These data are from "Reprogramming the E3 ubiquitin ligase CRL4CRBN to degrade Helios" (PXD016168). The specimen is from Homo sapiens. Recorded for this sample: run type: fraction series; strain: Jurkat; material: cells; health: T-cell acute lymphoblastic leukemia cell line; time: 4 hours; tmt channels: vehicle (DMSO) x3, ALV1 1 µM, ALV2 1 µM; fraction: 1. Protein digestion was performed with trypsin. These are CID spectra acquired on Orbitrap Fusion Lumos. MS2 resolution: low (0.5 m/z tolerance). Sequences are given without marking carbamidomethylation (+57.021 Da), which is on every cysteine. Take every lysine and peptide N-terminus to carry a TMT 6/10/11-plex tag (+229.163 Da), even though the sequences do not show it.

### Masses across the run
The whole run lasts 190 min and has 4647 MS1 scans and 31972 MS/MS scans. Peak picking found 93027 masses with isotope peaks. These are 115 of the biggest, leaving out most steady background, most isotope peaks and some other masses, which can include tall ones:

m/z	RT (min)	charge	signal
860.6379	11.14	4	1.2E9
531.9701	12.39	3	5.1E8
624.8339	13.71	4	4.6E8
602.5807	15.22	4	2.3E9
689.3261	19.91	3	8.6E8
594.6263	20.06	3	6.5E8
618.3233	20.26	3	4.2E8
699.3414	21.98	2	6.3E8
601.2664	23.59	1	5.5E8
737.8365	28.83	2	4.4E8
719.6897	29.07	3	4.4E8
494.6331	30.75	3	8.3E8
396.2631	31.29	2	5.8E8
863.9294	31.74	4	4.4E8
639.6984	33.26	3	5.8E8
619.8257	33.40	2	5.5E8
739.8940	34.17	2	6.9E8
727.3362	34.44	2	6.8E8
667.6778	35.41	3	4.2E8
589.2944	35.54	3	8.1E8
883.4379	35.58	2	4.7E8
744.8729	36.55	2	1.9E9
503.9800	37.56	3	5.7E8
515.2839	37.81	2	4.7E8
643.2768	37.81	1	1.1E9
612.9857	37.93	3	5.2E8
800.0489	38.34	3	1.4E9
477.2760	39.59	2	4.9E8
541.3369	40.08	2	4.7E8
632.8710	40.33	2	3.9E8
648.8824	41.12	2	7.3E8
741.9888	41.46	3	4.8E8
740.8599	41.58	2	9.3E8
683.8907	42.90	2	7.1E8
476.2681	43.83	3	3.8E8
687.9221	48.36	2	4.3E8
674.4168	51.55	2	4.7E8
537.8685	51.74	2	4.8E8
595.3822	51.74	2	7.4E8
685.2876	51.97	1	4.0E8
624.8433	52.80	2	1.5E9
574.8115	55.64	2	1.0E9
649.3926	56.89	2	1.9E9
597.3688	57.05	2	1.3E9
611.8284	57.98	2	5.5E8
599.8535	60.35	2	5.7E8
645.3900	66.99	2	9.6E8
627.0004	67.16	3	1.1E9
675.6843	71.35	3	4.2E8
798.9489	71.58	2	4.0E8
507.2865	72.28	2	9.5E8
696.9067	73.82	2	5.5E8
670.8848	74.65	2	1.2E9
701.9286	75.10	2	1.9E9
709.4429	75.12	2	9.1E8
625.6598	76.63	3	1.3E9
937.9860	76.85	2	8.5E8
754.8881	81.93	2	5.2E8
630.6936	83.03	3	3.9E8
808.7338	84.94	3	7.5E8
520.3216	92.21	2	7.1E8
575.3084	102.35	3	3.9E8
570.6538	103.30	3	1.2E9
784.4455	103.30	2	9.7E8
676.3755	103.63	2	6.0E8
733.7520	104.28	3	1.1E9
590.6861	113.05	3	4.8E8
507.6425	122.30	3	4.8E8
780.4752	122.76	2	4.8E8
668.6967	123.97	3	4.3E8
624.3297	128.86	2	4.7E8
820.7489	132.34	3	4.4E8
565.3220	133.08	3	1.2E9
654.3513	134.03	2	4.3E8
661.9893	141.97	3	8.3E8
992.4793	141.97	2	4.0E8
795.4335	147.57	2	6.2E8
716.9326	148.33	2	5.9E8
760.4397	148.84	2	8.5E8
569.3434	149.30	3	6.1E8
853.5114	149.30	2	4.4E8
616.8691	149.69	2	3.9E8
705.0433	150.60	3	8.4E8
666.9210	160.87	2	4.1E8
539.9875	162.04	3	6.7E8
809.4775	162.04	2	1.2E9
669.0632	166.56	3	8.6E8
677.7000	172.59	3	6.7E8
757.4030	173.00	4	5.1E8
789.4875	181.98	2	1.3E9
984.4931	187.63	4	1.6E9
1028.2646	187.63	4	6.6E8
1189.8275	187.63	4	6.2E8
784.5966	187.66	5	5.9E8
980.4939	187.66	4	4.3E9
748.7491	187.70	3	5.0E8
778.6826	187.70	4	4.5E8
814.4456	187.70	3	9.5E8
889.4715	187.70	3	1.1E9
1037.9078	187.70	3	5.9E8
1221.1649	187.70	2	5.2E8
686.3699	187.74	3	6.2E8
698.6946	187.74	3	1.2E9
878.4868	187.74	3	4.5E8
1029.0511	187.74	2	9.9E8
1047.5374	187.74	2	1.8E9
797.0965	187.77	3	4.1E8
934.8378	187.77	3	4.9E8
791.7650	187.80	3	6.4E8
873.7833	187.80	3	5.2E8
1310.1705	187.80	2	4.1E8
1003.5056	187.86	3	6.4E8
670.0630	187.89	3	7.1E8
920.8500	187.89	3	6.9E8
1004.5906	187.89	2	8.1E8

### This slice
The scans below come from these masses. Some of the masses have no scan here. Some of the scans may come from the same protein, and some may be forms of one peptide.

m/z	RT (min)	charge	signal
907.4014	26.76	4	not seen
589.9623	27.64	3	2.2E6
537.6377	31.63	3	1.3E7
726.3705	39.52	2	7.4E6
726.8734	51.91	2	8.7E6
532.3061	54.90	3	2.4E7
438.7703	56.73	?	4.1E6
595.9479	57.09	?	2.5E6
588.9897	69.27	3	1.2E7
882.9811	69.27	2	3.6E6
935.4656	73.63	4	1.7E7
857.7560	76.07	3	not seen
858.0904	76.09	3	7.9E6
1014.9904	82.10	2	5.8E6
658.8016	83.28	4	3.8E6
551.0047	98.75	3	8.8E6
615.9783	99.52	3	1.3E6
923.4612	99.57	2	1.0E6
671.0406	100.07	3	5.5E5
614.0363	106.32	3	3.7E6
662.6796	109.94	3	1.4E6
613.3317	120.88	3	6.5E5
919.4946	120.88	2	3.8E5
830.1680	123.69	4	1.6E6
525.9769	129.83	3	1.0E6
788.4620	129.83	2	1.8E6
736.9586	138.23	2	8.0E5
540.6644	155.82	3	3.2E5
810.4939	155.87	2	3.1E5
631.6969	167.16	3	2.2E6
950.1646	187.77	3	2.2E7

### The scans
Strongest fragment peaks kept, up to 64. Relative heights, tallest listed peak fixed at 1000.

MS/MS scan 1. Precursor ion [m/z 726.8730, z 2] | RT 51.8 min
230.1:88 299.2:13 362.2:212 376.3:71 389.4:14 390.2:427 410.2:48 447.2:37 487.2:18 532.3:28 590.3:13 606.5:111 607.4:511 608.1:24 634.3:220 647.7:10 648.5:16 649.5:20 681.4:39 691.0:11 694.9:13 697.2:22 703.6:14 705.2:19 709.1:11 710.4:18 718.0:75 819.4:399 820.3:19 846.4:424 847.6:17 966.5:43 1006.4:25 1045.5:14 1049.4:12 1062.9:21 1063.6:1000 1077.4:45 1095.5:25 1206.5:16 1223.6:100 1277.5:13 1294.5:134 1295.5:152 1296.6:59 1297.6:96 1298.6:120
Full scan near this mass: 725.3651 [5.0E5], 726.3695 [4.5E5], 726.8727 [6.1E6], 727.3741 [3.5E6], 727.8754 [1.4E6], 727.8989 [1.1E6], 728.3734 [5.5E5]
Putative peptide: CPFPDCAK (firm, 99%)
From: Krueppel-like factor 16 (KLF16, Q9BXK1)
Explained peaks:
mz,ion
362.2,a1
376.3,y1
390.2,b1
410.2,y5(2+)
447.2,y2
487.2,b2
532.3,y7(2+)
606.5,a3
607.4,y3
634.3,b3
718.0,p-H2O(2+)
819.4,y5
820.3,y5 M+1
846.4,b5
847.6,b5 M+1
966.5,y6
1006.4,b6
1045.5,y7-H2O
1063.6,y7
1077.4,b7

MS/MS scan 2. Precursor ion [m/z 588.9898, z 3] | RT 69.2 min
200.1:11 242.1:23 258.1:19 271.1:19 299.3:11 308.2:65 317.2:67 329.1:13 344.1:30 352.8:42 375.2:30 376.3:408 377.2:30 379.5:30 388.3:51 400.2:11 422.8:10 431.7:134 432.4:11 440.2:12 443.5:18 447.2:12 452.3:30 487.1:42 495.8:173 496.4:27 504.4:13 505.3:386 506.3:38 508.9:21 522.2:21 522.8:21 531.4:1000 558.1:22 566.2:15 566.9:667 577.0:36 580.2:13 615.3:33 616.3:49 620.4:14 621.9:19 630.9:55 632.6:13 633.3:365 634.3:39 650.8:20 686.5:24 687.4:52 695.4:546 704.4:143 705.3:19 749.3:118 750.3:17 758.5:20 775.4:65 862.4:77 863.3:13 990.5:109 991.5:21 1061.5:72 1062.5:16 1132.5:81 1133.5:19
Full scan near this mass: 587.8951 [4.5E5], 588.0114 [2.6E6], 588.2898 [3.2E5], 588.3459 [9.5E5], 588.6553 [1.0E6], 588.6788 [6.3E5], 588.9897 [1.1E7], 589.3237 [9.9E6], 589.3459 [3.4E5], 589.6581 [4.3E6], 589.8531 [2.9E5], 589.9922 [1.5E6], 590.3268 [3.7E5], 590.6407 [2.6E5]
Putative peptide: ENFELQAAQEK (firm, 99%)
From: Ankyrin repeat domain-containing protein 17 (ANKRD17, O75179)
Explained peaks:
mz,ion
317.2,y3(2+)
352.8,y4(2+)
376.3,y1
377.2,y1 M+1
388.3,y5(2+)
431.7,b5(2+)
452.3,y6(2+)
495.8,b6(2+)
505.3,y2
506.3,y2 M+1
508.9,y7(2+)
522.2,b7-H2O(2+)
531.4,b7(2+)
566.9,b8(2+)
615.3,y3-H2O
616.3,y3-NH3
630.9,b9(2+)
633.3,y3
634.3,y3 M+1
687.4,y4-NH3
695.4,b10(2+)
704.4,y4
705.3,y4 M+1
749.3,b4
750.3,b4 M+1
775.4,y5
862.4,b5
863.3,b5 M+1
990.5,b6
991.5,b6 M+1
1061.5,b7
1062.5,b7 M+1
1132.5,b8
1133.5,b8 M+1

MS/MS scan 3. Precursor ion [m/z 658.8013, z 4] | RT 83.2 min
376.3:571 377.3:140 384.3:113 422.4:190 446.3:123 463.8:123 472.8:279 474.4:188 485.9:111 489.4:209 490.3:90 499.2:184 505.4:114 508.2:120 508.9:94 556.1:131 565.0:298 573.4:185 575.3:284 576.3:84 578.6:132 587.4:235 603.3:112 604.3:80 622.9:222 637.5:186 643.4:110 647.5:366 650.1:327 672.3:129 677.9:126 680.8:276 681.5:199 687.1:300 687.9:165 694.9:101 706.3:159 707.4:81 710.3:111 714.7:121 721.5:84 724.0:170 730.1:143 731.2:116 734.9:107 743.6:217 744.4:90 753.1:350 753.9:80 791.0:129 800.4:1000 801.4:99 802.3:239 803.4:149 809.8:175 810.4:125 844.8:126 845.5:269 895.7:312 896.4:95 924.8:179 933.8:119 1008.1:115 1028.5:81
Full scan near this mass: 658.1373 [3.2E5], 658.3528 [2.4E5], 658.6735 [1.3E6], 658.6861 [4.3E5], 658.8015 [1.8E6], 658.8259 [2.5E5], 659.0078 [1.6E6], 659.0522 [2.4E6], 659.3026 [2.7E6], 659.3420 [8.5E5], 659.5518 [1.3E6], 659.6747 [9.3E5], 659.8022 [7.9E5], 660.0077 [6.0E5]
Putative peptide: TDEMHTALMEACMDGHVEVAR (firm, 99%)
From: Ankyrin repeat domain-containing protein 17 (ANKRD17, O75179) (or a close relative)
Explained peaks:
mz,ion
422.4,b5(2+)
446.3,b2
472.8,b6(2+)
474.4,y4
565.0,b8(2+)
573.4,y5
575.3,b3
576.3,b3 M+1
587.4,y10(2+)
622.9,y11(2+)
694.9,b10(2+)
706.3,b4
707.4,b4 M+1
710.3,y6
753.1,y13(2+)
800.4,y14-H2O(2+)
810.4,b12(2+)
895.7,y16(2+)

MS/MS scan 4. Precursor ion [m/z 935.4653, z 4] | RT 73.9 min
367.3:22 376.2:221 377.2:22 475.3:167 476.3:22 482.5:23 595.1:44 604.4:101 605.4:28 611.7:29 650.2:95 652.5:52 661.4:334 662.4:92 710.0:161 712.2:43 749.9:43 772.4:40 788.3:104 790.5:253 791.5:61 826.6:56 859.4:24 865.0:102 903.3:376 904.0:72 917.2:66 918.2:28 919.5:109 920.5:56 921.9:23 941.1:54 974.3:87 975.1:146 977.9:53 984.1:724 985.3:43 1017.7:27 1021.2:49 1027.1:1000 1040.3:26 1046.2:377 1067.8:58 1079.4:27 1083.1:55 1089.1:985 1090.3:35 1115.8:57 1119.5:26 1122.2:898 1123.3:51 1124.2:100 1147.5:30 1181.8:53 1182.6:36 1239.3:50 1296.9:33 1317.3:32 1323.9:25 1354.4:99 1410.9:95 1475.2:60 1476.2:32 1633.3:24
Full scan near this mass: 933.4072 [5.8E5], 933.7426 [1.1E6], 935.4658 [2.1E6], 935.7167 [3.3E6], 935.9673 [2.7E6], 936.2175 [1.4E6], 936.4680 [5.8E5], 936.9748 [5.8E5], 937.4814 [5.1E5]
Putative peptide: KKEDDDGEIDDGEIDDDDLEEGEVK (firm, 99%)
From: Zinc finger CCCH domain-containing protein 18 (ZC3H18, Q86VM9)
Explained peaks:
mz,ion
376.2,y1
377.2,y1 M+1
475.3,y2
476.3,y2 M+1
604.4,y3
605.4,y3 M+1
652.5,b5(2+)
661.4,y4
662.4,y4 M+1
710.0,b6(2+)
772.4,y5-H2O
788.3,b15(3+)
790.5,y5
791.5,y5 M+1
865.0,b17(3+)
903.3,b18(3+)
919.5,y6
920.5,y6 M+1
974.3,b11(2+)
984.1,b20(3+)
1027.1,b21(3+)
1046.2,b22(3+)
1089.1,b23(3+)
1122.2,b24(3+)
1124.2,b14(2+)
1147.5,y8
1181.8,b15(2+)
1354.4,b18(2+)
1410.9,b19(2+)
1475.2,b20(2+)

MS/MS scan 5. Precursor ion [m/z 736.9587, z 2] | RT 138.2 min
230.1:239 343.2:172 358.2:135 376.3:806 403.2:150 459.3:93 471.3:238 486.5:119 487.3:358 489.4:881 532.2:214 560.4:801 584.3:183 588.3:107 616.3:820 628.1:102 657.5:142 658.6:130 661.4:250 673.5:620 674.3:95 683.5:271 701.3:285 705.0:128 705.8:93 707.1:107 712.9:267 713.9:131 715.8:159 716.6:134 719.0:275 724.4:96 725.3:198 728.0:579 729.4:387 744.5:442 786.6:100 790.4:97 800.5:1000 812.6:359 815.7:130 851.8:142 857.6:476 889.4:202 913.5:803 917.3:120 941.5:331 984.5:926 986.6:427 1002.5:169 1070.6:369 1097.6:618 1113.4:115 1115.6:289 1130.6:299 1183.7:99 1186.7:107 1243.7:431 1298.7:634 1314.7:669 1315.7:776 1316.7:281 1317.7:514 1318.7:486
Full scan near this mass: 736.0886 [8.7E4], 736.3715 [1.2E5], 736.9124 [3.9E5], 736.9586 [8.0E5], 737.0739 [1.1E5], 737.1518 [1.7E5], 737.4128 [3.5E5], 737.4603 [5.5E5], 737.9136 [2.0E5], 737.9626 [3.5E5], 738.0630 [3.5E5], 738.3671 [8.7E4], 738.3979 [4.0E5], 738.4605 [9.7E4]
Putative peptide: GAEELALALK (firm, 99%)
From: Leucine-rich repeat-containing protein 45 (LRRC45, Q96CN5)
Explained peaks:
mz,ion
358.2,b2
376.3,y1
459.3,a3
471.3,y2-H2O
487.3,b3
489.4,y2
560.4,y3
588.3,a4
616.3,b4
673.5,y4
674.3,y4 M+1
728.0,p-H2O(2+)
729.4,b5
744.5,y5
800.5,b6
857.6,y6
913.5,b7
984.5,b8
986.6,y7
1097.6,b9
1115.6,y8
1186.7,y9

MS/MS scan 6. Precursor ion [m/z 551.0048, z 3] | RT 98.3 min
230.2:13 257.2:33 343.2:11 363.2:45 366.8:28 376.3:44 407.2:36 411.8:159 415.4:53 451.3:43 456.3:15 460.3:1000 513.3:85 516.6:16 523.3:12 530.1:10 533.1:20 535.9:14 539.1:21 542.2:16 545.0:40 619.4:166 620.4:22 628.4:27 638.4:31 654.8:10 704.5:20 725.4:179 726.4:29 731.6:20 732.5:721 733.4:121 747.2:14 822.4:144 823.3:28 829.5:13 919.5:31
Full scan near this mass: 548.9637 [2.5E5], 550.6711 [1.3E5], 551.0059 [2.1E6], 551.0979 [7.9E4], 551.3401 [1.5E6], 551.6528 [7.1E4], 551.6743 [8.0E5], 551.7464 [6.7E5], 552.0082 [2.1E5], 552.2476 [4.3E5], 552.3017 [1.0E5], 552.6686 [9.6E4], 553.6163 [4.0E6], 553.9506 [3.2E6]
Putative peptide: IIYIPPPDHK (firm, 99%)
From: ATPase family gene 2 protein homolog B (AFG2B, Q9BVQ7)
Explained peaks:
mz,ion
257.2,y2(2+)
343.2,b1
363.2,y4(2+)
366.8,b4(2+)
376.3,y1
411.8,y5(2+)
415.4,b5(2+)
451.3,y6-H2O(2+)
456.3,b2
460.3,y6(2+)
513.3,y2
545.0,p-H2O(3+)
619.4,b3
620.4,b3 M+1
628.4,y3
638.4,b9(2+)
704.5,a4
725.4,y4
726.4,y4 M+1
732.5,b4
733.4,b4 M+1
822.4,y5
823.3,y5 M+1
919.5,y6

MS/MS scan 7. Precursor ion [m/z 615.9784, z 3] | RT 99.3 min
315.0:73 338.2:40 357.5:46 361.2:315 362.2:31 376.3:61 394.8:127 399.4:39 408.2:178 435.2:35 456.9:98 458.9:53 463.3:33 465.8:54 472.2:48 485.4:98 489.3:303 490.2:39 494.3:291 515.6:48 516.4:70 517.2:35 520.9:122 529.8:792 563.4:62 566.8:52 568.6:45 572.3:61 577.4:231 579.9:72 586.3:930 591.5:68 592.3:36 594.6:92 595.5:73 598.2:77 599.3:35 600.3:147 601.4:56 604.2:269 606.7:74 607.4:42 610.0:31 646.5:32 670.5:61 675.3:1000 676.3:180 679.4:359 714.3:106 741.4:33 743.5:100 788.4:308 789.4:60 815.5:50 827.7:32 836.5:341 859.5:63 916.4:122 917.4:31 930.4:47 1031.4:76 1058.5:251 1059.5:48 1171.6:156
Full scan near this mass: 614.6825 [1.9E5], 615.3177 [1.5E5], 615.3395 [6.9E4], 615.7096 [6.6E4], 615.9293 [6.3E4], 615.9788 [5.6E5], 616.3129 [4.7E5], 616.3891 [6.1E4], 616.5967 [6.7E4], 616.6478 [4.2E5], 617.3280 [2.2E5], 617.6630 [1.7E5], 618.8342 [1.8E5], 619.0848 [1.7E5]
Putative peptide: GNAQNTDGAIWQWR (firm, 99%)
From: E3 ubiquitin-protein ligase TRIP12 (TRIP12, Q14669)
Explained peaks:
mz,ion
338.2,y4(2+)
361.2,y2
362.2,y2 M+1
394.8,y5(2+)
408.2,b6(2+)
456.9,b7-H2O(2+)
458.9,y7(2+)
465.8,b7(2+)
485.4,b8-H2O(2+)
489.3,y3
490.2,y3 M+1
494.3,b8(2+)
516.4,y8(2+)
520.9,b9-H2O(2+)
529.8,b9(2+)
566.8,y9(2+)
572.3,a4
577.4,b10-H2O(2+)
586.3,b10(2+)
600.3,b4
601.4,b4 M+1
675.3,y4
676.3,y4 M+1
679.4,b11(2+)
714.3,b5
743.5,b12(2+)
788.4,y5
789.4,y5 M+1
815.5,b6
836.5,b13(2+)
859.5,y6
916.4,y7
917.4,y7 M+1
930.4,b7
1031.4,y8
1058.5,b9
1059.5,b9 M+1
1171.6,b10

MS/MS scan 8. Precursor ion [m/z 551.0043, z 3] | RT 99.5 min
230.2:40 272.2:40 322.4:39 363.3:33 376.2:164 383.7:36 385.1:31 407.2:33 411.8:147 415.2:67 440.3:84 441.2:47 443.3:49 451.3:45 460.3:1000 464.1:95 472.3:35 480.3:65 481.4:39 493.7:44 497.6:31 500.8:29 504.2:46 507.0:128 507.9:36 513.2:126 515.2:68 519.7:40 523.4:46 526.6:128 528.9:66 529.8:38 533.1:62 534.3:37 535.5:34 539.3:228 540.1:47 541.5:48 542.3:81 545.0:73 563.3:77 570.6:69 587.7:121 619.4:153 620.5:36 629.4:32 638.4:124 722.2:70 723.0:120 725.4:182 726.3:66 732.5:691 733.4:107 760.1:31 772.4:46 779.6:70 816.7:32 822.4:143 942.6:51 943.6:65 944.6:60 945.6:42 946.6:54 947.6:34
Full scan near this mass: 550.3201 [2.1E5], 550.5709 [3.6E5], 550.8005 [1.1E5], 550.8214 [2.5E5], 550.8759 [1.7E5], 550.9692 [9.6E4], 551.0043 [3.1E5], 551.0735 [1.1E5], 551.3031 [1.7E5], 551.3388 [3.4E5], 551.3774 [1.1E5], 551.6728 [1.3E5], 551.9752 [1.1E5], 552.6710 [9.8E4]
Same precursor as scan 6. The peaks in common include that scan's b5(2+), b9(2+), y1, y2, y4, y5, y5(2+) and y6(2+).
Putative peptide: IIYIPPPDHK (firm, 99%)
From: ATPase family gene 2 protein homolog B (AFG2B, Q9BVQ7)
Explained peaks:
mz,ion
376.2,y1
411.8,y5(2+)
415.2,b5(2+)
460.3,y6(2+)
464.1,b6(2+)
513.2,y2
619.4,b3
620.5,b3 M+1
638.4,b9(2+)
725.4,y4
726.3,y4 M+1
732.5,b4
733.4,b4 M+1
822.4,y5

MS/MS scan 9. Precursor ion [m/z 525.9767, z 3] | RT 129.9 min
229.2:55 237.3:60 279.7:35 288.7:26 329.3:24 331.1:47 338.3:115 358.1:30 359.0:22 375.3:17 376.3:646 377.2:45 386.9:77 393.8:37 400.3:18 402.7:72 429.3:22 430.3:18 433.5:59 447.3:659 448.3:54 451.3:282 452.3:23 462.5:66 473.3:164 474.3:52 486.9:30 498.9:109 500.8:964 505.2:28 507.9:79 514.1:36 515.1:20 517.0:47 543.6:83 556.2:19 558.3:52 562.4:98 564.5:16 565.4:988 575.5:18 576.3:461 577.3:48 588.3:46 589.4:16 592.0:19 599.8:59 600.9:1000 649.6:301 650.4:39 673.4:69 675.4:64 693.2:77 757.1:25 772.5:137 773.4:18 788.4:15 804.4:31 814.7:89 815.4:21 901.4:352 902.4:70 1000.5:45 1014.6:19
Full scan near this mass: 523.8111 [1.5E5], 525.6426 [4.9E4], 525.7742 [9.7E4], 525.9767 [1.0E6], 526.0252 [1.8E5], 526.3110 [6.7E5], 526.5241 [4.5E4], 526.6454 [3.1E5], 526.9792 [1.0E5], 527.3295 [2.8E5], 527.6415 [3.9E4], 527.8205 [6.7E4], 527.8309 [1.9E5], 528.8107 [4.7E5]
Putative peptide: GISWVEVEAK (good, 90%)
Explained peaks:
mz,ion
288.7,y3(2+)
338.3,y4(2+)
376.3,y1
377.2,y1 M+1
386.9,b5(2+)
402.7,y5(2+)
429.3,y2-H2O
447.3,y2
448.3,y2 M+1
451.3,b6(2+)
500.8,b7(2+)
558.3,y3-H2O
565.4,b8(2+)
576.3,y3
577.3,y3 M+1
600.9,b9(2+)
673.4,b4
675.4,y4
772.5,b5
773.4,b5 M+1
804.4,y5
901.4,b6
902.4,b6 M+1
1000.5,b7

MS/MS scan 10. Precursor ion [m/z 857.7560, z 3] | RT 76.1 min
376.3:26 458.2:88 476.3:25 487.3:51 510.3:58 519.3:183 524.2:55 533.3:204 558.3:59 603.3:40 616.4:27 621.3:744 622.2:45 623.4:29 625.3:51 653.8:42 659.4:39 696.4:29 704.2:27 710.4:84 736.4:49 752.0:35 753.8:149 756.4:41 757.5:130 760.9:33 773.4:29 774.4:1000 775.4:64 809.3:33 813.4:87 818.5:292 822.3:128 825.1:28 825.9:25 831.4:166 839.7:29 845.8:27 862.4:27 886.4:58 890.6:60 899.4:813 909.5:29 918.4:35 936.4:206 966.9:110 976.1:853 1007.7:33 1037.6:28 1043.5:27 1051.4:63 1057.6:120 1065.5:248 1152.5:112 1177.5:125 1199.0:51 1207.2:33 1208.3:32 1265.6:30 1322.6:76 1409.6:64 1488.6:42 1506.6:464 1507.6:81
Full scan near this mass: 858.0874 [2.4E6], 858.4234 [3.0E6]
Putative peptide: ASVATDGPHPSGLTDSLDYPGER (firm, 99%)
From: GDNF-inducible zinc finger protein 1 (GZF1, Q9H116)
Explained peaks:
mz,ion
458.2,y4
487.3,b3
533.3,b9(2+)
558.3,b4
603.3,y5-H2O
616.4,b11-H2O(2+)
621.3,y5
622.2,y5 M+1
625.3,b11(2+)
653.8,b12(2+)
659.4,b5
710.4,b13(2+)
736.4,y6
753.8,y14(2+)
756.4,b6-H2O
760.9,b14(2+)
774.4,b6
775.4,b6 M+1
813.4,b7-H2O or y15-H2O(2+)
818.5,b15(2+)
822.3,y15(2+)
831.4,b7
899.4,y17(2+)
909.5,b17-H2O(2+)
936.4,y8
966.9,b18-H2O(2+)
976.1,b18(2+)
1007.7,y19(2+)
1037.6,a9
1051.4,y9
1057.6,b19(2+)
1065.5,b9
1152.5,y10
1199.0,b22(2+)
1265.6,y11
1322.6,y12
1409.6,y13
1488.6,y14-H2O
1506.6,y14
1507.6,y14 M+1

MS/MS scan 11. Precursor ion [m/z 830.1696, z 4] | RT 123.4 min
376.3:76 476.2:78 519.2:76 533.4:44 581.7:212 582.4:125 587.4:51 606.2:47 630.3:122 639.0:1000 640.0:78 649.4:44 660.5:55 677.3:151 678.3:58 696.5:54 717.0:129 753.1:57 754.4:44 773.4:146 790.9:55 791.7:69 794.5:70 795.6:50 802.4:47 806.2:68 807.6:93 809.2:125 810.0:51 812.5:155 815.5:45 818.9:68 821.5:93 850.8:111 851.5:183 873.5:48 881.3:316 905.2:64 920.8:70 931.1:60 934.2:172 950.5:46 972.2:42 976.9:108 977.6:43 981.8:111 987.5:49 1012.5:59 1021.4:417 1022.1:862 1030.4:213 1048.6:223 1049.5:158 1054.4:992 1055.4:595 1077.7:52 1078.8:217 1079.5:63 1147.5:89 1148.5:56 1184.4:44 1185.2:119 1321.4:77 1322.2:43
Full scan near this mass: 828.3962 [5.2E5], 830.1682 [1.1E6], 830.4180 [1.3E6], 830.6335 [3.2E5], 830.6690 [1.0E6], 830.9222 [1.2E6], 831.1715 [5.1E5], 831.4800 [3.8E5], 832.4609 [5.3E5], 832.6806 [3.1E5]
Putative peptide: unknown

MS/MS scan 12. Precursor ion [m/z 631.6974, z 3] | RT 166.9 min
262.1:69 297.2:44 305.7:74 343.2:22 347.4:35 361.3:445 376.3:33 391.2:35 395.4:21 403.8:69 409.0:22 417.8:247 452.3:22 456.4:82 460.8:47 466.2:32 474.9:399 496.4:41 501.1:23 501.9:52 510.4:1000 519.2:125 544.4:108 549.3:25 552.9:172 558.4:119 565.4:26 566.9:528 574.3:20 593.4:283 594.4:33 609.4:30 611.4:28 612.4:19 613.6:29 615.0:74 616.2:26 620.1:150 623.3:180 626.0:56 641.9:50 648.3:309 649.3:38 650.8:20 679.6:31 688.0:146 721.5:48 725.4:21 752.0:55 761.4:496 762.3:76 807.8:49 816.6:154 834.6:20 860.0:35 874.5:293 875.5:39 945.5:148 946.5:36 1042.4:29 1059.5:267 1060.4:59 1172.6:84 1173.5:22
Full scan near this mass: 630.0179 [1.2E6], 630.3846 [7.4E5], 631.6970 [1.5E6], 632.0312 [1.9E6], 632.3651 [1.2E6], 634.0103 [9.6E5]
Putative peptide: LLHQLNALLEQESR (firm, 99%)
From: Cyclin-G1 (CCNG1, P51959)
Explained peaks:
mz,ion
262.1,y2
297.2,b3(2+)
343.2,b1
361.3,b4(2+)
391.2,y3
417.8,b5(2+)
456.4,b2
474.9,b6(2+)
510.4,b7(2+)
519.2,y4
565.4,a3
566.9,b8(2+)
593.4,b3
594.4,b3 M+1
623.3,b9(2+)
648.3,y5
649.3,y5 M+1
688.0,b10(2+)
721.5,b4
752.0,b11(2+)
761.4,y6
762.3,y6 M+1
816.6,b12(2+) or b5-H2O
834.6,b5
860.0,b13(2+)
874.5,y7
875.5,y7 M+1
945.5,y8
946.5,y8 M+1
1059.5,y9
1060.4,y9 M+1
1172.6,y10
1173.5,y10 M+1

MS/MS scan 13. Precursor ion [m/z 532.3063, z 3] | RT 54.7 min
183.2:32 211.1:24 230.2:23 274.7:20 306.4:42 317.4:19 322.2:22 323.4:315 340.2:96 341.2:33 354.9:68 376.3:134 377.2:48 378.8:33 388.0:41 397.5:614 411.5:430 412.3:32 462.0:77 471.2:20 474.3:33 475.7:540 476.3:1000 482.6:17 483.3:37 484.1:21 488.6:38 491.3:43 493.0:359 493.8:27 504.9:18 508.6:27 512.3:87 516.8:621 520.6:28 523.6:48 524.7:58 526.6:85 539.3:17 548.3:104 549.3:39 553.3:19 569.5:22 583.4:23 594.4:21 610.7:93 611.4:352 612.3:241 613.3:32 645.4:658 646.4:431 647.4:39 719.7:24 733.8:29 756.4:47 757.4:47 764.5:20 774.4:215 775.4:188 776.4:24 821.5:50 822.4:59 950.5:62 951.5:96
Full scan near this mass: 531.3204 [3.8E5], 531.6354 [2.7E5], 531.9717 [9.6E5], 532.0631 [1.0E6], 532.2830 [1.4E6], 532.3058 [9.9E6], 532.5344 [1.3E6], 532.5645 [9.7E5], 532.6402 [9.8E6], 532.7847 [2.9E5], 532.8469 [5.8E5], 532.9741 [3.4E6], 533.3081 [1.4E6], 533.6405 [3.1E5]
Putative peptide: LMHPIEPGDK (firm, 99%)
From: Differentially expressed in FDCP 6 homolog (DEF6, Q9H4E7)
Explained peaks:
mz,ion
274.7,y3(2+)
323.4,y4(2+)
376.3,y1
377.2,y1 M+1
388.0,y5(2+)
411.5,b5(2+)
475.7,b6(2+)
491.3,y2
493.0,y7(2+)
526.6,p-H2O(3+)
548.3,y3
549.3,y3 M+1
583.4,a3
610.7,b9(2+)
611.4,b3
645.4,y4
756.4,y5-H2O
774.4,y5
821.5,b5
950.5,b6

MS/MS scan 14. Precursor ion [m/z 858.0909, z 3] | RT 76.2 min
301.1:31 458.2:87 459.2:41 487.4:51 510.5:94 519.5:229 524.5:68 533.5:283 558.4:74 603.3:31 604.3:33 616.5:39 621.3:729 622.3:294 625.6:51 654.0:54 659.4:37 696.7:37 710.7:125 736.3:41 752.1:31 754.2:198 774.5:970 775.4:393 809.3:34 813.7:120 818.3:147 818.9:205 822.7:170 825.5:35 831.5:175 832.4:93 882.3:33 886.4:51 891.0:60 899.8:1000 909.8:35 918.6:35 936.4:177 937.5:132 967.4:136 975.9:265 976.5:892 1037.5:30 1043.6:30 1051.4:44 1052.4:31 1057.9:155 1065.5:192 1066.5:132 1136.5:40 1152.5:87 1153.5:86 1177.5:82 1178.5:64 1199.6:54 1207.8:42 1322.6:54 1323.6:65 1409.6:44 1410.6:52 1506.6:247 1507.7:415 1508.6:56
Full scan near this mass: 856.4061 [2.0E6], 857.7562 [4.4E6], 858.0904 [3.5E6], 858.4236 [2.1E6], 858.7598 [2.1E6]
Putative peptide: ASVATDGPHPSGLTDSLDYPGER at M+1 (firm, 99%)
From: GDNF-inducible zinc finger protein 1 (GZF1, Q9H116)
Explained peaks:
mz,ion
301.1,b1
458.2,y4
487.4,b3
533.5,b9(2+)
558.4,b4
603.3,y5-H2O
604.3,y5-NH3
616.5,b11-H2O(2+)
621.3,y5
622.3,y5 M+1
625.6,b11(2+)
654.0,b12(2+)
659.4,b5
710.7,b13(2+)
736.3,y6
754.2,y14(2+)
774.5,b6
775.4,b6 M+1
818.3,b15(2+)
822.7,y15(2+)
831.5,b7
899.8,y17(2+)
918.6,b17(2+)
936.4,y8
937.5,y8 M+1
975.9,b18(2+)
1037.5,a9
1051.4,y9
1052.4,y9 M+1
1057.9,b19(2+)
1065.5,b9
1066.5,b9 M+1
1136.5,y22(2+)
1152.5,y10
1199.6,b22(2+)
1322.6,y12
1409.6,y13
1506.6,y14

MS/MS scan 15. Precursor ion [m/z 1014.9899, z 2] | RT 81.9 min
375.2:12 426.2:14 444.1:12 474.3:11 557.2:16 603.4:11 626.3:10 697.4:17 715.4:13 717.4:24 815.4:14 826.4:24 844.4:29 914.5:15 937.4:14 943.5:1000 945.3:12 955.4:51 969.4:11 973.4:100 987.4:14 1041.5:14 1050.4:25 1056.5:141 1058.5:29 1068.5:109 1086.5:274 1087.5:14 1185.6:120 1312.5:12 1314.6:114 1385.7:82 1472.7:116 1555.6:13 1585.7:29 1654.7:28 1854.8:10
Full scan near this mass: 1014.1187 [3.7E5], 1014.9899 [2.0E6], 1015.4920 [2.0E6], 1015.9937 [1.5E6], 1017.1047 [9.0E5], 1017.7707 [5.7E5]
Putative peptide: not identified

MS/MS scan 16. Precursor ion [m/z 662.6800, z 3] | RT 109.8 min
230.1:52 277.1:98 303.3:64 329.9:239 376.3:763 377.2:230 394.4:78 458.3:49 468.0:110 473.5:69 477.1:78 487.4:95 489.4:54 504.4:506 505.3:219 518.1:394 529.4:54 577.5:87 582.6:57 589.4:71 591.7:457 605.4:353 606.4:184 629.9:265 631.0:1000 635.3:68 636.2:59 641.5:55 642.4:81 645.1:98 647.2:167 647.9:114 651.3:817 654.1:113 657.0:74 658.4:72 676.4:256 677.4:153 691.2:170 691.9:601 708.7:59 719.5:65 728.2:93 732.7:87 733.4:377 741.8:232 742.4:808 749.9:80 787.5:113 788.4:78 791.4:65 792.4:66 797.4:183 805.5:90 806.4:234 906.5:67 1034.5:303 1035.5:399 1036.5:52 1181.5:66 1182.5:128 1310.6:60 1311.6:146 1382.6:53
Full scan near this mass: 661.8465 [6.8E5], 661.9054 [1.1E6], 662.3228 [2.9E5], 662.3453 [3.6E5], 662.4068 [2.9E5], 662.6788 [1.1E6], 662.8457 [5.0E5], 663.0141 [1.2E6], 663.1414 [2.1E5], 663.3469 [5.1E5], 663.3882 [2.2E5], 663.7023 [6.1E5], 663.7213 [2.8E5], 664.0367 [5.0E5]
Putative peptide: VEAFDNEFEATQK (firm, 99%)
From: Nuclear factor interleukin-3-regulated protein (NFIL3, Q16649)
Explained peaks:
mz,ion
303.3,y3(2+)
376.3,y1
377.2,y1 M+1
458.3,b2
477.1,y6(2+)
487.4,y2-NH3
504.4,y2
505.3,y2 M+1
518.1,b7(2+)
529.4,b3
589.4,y8-H2O(2+)
591.7,b8(2+)
605.4,y3
606.4,y3 M+1
657.0,p-H2O(3+)
676.4,y4 or b4
691.2,b10(2+)
741.8,b11(2+)
787.5,y5-H2O
791.4,b5
805.5,y5
1034.5,b7
1181.5,b8

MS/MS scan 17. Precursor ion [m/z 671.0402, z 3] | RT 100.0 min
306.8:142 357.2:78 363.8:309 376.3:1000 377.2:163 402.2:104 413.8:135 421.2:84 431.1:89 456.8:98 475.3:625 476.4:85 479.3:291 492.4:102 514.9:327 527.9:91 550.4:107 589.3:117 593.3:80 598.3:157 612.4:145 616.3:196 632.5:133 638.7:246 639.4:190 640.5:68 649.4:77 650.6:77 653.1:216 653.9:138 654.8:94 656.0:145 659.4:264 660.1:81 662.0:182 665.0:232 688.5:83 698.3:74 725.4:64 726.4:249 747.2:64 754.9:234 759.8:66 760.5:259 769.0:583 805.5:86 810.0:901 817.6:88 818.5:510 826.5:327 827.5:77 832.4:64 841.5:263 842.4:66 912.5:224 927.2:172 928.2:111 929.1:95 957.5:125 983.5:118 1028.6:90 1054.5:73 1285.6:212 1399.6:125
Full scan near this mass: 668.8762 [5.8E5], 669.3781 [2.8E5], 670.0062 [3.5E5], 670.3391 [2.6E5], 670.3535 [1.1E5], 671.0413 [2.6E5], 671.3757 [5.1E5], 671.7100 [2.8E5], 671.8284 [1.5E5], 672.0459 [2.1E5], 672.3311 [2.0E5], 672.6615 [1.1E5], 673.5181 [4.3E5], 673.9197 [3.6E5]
Putative peptide: GDITPLMAAAN[Deamidated]GGHVK (firm, 99%)
From: Ankyrin repeat domain-containing protein 17 (ANKRD17, O75179)
Explained peaks:
mz,ion
306.8,y3(2+)
357.2,b5(2+)
363.8,y5(2+)
376.3,y1
377.2,y1 M+1
402.2,b2
413.8,b6(2+)
421.2,y6(2+)
456.8,y7(2+)
475.3,y2
476.4,y2 M+1
492.4,y8(2+)
514.9,b8(2+)
527.9,y9(2+)
550.4,b9(2+)
593.3,y10(2+)
598.3,b4-H2O
612.4,y3
616.3,b4
665.0,p-H2O(3+)
698.3,y12(2+)
726.4,y5
759.8,b14-H2O(2+)
769.0,b14(2+)
805.5,y14(2+)
818.5,b15(2+)
826.5,b6
827.5,b6 M+1
841.5,y6
842.4,y6 M+1
912.5,y7
957.5,b7
983.5,y8
1028.6,b8
1054.5,y9
1285.6,b11
1399.6,b13

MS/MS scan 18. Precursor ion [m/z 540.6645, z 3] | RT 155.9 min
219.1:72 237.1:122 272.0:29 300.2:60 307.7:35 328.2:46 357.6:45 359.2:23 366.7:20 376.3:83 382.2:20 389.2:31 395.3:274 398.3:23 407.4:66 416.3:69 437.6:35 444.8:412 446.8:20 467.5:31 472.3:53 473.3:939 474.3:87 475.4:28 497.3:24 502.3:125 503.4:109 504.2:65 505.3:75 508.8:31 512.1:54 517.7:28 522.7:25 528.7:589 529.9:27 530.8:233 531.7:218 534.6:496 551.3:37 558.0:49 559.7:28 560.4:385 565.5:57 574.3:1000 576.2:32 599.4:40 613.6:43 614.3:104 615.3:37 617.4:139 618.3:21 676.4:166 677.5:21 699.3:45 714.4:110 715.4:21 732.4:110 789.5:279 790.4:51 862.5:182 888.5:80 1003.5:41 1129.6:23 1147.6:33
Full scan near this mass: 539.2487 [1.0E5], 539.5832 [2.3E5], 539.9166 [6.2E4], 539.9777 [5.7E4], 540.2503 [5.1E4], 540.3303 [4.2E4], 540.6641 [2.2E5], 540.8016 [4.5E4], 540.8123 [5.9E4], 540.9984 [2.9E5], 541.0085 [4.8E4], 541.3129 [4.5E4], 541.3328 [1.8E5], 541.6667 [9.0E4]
Putative peptide: SFLVIVDGSPK (firm, 99%)
From: GDNF-inducible zinc finger protein 1 (GZF1, Q9H116)
Explained peaks:
mz,ion
237.1,y2(2+)
359.2,y1-NH3
376.3,y1
395.3,b5(2+)
416.3,y6(2+)
444.8,b6(2+)
473.3,y2
474.3,y2 M+1
502.3,b7(2+)
530.8,b8(2+)
534.6,p-H2O(3+)
560.4,y3
574.3,b9(2+)
599.4,y4-H2O
614.3,b10-H2O(2+) or b10-NH3(2+)
617.4,y4
618.3,y4 M+1
676.4,b4
677.5,b4 M+1
714.4,y5-H2O
732.4,y5
789.5,b5
790.4,b5 M+1
888.5,b6
1003.5,b7
1129.6,b9-H2O
1147.6,b9

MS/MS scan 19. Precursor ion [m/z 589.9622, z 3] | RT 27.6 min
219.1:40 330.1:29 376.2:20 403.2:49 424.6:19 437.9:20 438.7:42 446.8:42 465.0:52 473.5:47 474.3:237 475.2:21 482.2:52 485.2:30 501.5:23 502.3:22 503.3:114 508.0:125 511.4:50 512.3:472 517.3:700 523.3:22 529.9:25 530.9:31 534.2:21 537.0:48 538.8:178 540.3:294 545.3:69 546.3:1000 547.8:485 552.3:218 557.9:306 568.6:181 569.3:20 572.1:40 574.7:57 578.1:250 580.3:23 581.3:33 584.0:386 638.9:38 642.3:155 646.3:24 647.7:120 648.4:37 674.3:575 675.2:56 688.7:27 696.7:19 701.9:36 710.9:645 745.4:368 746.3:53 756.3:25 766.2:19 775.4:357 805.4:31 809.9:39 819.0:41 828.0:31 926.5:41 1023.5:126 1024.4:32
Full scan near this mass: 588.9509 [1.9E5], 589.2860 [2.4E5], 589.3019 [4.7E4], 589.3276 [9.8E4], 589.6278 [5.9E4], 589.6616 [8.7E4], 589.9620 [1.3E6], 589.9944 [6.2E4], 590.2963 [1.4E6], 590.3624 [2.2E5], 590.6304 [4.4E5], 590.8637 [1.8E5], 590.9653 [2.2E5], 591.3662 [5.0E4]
Putative peptide: EDAEAPGIRDHESL (firm, 99%)
From: Hepatoma-derived growth factor (HDGF, P51858)
Explained peaks:
mz,ion
219.1,y2
330.1,y3-H2O
474.3,b2
475.2,b2 M+1
485.2,y4
503.3,y9-H2O(2+)
512.3,y9(2+)
517.3,a3
538.8,y10-H2O(2+)
545.3,b3
546.3,b13(3+)
547.8,y10(2+)
584.0,p-H2O(3+)
642.3,b10(2+)
646.3,a4
647.7,y12(2+)
674.3,b4
675.2,b4 M+1
710.9,b11(2+)
745.4,b5
746.3,b5 M+1
756.3,y6
775.4,b12(2+)
819.0,b13(2+)
926.5,y8
1023.5,y9
1024.4,y9 M+1

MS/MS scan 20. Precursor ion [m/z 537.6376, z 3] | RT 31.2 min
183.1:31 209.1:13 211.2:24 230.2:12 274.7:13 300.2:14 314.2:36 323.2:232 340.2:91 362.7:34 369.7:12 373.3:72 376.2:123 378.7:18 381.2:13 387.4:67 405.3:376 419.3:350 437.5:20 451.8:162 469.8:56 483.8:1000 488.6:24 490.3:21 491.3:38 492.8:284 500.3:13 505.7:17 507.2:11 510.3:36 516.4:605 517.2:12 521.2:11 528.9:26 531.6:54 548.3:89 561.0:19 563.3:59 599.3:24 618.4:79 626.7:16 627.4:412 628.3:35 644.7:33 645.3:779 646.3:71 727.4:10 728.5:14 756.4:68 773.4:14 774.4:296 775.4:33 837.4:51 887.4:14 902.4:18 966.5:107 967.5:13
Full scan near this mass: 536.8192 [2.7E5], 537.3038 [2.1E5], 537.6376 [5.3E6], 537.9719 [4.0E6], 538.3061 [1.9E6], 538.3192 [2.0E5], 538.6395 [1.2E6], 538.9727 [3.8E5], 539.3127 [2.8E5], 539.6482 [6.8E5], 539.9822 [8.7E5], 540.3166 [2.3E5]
Relative to scan 13, the neutral mass is about 15.99 Da heavier. The peaks in common include that scan's y1, y2, y3, y4, y4(2+), y5 and y7(2+). Moved by the same mass, divided by the ion's charge: scan 13's b3 to 627.4, b5 to 837.4, b5(2+) to 419.3, b6 to 966.5, b6(2+) to 483.8.
Putative peptide: LM[Oxidation]HPIEPGDK (firm, 99%)
From: Differentially expressed in FDCP 6 homolog (DEF6, Q9H4E7)
Explained peaks:
mz,ion
323.2,y4(2+)
362.7,b4(2+)
376.2,y1
419.3,b5(2+)
483.8,b6(2+)
490.3,b2
491.3,y2
492.8,y7(2+)
548.3,y3
599.3,a3
618.4,b9(2+)
627.4,b3
645.3,y4
646.3,y4 M+1
756.4,y5-H2O
774.4,y5
775.4,y5 M+1
837.4,b5
966.5,b6
967.5,b6 M+1

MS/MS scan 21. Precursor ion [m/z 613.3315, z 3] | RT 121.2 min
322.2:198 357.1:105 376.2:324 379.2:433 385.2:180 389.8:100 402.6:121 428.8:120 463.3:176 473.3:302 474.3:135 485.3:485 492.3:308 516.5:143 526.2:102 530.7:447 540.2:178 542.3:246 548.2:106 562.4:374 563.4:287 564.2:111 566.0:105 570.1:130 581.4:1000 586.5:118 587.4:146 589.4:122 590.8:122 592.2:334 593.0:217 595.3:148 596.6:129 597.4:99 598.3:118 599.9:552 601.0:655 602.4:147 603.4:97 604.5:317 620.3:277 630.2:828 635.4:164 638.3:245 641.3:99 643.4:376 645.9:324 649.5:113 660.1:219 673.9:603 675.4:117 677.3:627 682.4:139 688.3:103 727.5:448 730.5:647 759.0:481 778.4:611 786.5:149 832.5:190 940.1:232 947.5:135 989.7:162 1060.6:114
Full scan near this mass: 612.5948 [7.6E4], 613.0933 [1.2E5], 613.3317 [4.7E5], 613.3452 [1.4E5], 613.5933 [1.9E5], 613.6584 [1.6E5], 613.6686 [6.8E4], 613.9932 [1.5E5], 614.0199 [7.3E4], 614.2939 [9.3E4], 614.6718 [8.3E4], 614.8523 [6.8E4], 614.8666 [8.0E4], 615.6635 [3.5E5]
Putative peptide: NSVISGCITGGAIGFR (firm, 99%)
From: Mitochondrial import inner membrane translocase subunit Tim22 (TIMM22, Q9Y584)
Explained peaks:
mz,ion
322.2,y2
379.2,y3
389.8,y8(2+)
492.3,y4
526.2,y10(2+)
530.7,b8(2+)
563.4,y5
564.2,y5 M+1
581.4,b9(2+)
598.3,y12(2+)
601.0,b10-H2O(2+)
620.3,y6
638.3,b11(2+)
643.4,b4
673.9,b12(2+)
677.3,y7
730.5,b13(2+) or b5
759.0,b14(2+)
778.4,y8
832.5,b15(2+)
947.5,b7
1060.6,b8

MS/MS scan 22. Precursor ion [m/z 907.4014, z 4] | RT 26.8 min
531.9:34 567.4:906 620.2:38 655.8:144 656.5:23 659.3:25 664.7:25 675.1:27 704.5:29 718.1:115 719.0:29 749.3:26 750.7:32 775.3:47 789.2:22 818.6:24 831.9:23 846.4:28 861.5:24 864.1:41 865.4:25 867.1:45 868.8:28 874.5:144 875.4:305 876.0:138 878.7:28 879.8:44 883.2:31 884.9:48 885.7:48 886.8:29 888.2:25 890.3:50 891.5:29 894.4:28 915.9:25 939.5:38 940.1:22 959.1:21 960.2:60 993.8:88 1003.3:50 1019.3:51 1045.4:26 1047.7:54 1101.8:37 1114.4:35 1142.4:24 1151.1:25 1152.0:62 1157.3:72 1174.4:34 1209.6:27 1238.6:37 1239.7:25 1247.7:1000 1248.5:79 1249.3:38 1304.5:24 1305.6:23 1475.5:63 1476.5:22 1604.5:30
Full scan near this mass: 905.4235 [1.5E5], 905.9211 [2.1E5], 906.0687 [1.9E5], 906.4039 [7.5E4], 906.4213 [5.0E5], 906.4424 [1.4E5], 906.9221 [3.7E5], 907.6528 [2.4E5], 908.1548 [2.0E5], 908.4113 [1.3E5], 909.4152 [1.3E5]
Putative peptide: GPTSSPCEEEGDEGEEDRTSDLRDEASSVTR (firm, 98%)
From: Zinc finger CCCH domain-containing protein 18 (ZC3H18, Q86VM9)
Explained peaks:
mz,ion
567.4,y10(2+)
620.2,y6
655.8,y17(3+)
659.3,b5
718.1,y19(3+)
749.3,y7
1045.4,b8
1174.4,b9
1247.7,b21(2+)
1475.5,b12
1476.5,b12 M+1
1604.5,b13

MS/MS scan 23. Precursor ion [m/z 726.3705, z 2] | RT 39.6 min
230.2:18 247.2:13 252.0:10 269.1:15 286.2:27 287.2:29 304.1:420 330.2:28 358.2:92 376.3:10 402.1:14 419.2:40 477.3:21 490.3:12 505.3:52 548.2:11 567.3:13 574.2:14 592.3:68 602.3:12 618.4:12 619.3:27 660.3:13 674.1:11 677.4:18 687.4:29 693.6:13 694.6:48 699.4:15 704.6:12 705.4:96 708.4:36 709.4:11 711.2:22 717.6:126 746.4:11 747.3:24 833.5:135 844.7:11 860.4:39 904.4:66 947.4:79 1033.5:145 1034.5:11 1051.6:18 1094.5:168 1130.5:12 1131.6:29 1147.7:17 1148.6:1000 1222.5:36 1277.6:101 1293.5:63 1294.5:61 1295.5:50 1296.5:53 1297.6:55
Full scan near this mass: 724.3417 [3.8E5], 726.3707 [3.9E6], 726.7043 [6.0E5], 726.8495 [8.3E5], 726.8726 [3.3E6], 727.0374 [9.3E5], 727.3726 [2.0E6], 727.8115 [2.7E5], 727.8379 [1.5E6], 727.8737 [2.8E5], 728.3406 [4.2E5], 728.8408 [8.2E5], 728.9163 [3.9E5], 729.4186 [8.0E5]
Putative peptide: QFSIQAEDER (firm, 99%)
From: E3 ubiquitin-protein ligase TRIP12 (TRIP12, Q14669)
Explained peaks:
mz,ion
286.2,y2-H2O
287.2,y2-NH3
304.1,y2
330.2,a1
358.2,b1
419.2,y3
477.3,a2
505.3,b2
548.2,y4
592.3,b3
619.3,y5
687.4,b4-H2O
705.4,b4
717.6,p-H2O(2+)
747.3,y6
833.5,b5
860.4,y7
904.4,b6
947.4,y8
1033.5,b7
1034.5,b7 M+1
1094.5,y9
1131.6,b8-NH3
1148.6,b8
1277.6,b9

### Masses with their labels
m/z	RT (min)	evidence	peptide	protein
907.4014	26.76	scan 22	GPTSSPCEEEGDEGEEDRTSDLRDEASSVTR	ZC3H18
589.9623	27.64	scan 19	EDAEAPGIRDHESL	HDGF
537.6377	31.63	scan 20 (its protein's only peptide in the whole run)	LM[Oxidation]HPIEPGDK	DEF6 (rests on one peptide)
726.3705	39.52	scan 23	QFSIQAEDER	TRIP12
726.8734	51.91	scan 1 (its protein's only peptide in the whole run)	CPFPDCAK	KLF16 (rests on one peptide)
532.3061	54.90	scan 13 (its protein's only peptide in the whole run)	LMHPIEPGDK	DEF6 (rests on one peptide)
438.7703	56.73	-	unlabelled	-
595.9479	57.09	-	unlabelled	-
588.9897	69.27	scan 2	ENFELQAAQEK	ANKRD17
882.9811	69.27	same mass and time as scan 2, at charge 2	ENFELQAAQEK	ANKRD17
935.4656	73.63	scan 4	KKEDDDGEIDDGEIDDDDLEEGEVK	ZC3H18
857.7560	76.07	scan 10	ASVATDGPHPSGLTDSLDYPGER	GZF1
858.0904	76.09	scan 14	ASVATDGPHPSGLTDSLDYPGER at M+1	GZF1
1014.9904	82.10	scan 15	unlabelled	-
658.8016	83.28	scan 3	TDEMHTALMEACMDGHVEVAR	ANKRD17 (or a close relative)
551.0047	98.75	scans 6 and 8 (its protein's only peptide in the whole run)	IIYIPPPDHK	AFG2B (rests on one peptide)
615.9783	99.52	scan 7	GNAQNTDGAIWQWR	TRIP12
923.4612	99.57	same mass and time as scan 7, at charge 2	GNAQNTDGAIWQWR	TRIP12
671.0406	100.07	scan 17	GDITPLMAAAN[Deamidated]GGHVK	ANKRD17
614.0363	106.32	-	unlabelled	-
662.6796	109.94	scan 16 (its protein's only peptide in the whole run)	VEAFDNEFEATQK	NFIL3 (rests on one peptide)
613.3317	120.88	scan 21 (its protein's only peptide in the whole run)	NSVISGCITGGAIGFR	TIMM22 (rests on one peptide)
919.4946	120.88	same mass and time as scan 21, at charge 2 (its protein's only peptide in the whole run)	NSVISGCITGGAIGFR	TIMM22 (rests on one peptide)
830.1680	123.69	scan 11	unlabelled	-
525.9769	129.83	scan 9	GISWVEVEAK	-
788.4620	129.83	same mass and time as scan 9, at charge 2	GISWVEVEAK	-
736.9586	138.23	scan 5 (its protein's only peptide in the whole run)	GAEELALALK	LRRC45 (rests on one peptide)
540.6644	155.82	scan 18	SFLVIVDGSPK	GZF1
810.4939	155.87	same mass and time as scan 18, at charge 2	SFLVIVDGSPK	GZF1
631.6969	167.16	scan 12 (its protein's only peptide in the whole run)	LLHQLNALLEQESR	CCNG1 (rests on one peptide)
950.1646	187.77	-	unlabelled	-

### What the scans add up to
- Scans 2, 3 and 17: 3 peptides of Ankyrin repeat domain-containing protein 17 (ANKRD17, O75179). These scans cover residues 300-315, 431-451 and 1508-1518 of its 2603 residues. 1 of the peptides could also come from a close relative.
- Scans 4 and 22: 2 peptides of Zinc finger CCCH domain-containing protein 18 (ZC3H18, Q86VM9). These scans cover residues 91-121 and 187-211 of its 953 residues.
- Scans 7 and 23: 2 peptides of E3 ubiquitin-protein ligase TRIP12 (TRIP12, Q14669). These scans cover residues 753-766 and 1365-1374 of its 1992 residues.
- Scans 10, 14 and 18: 2 peptides of GDNF-inducible zinc finger protein 1 (GZF1, Q9H116). These scans cover residues 165-187 and 605-615 of its 711 residues.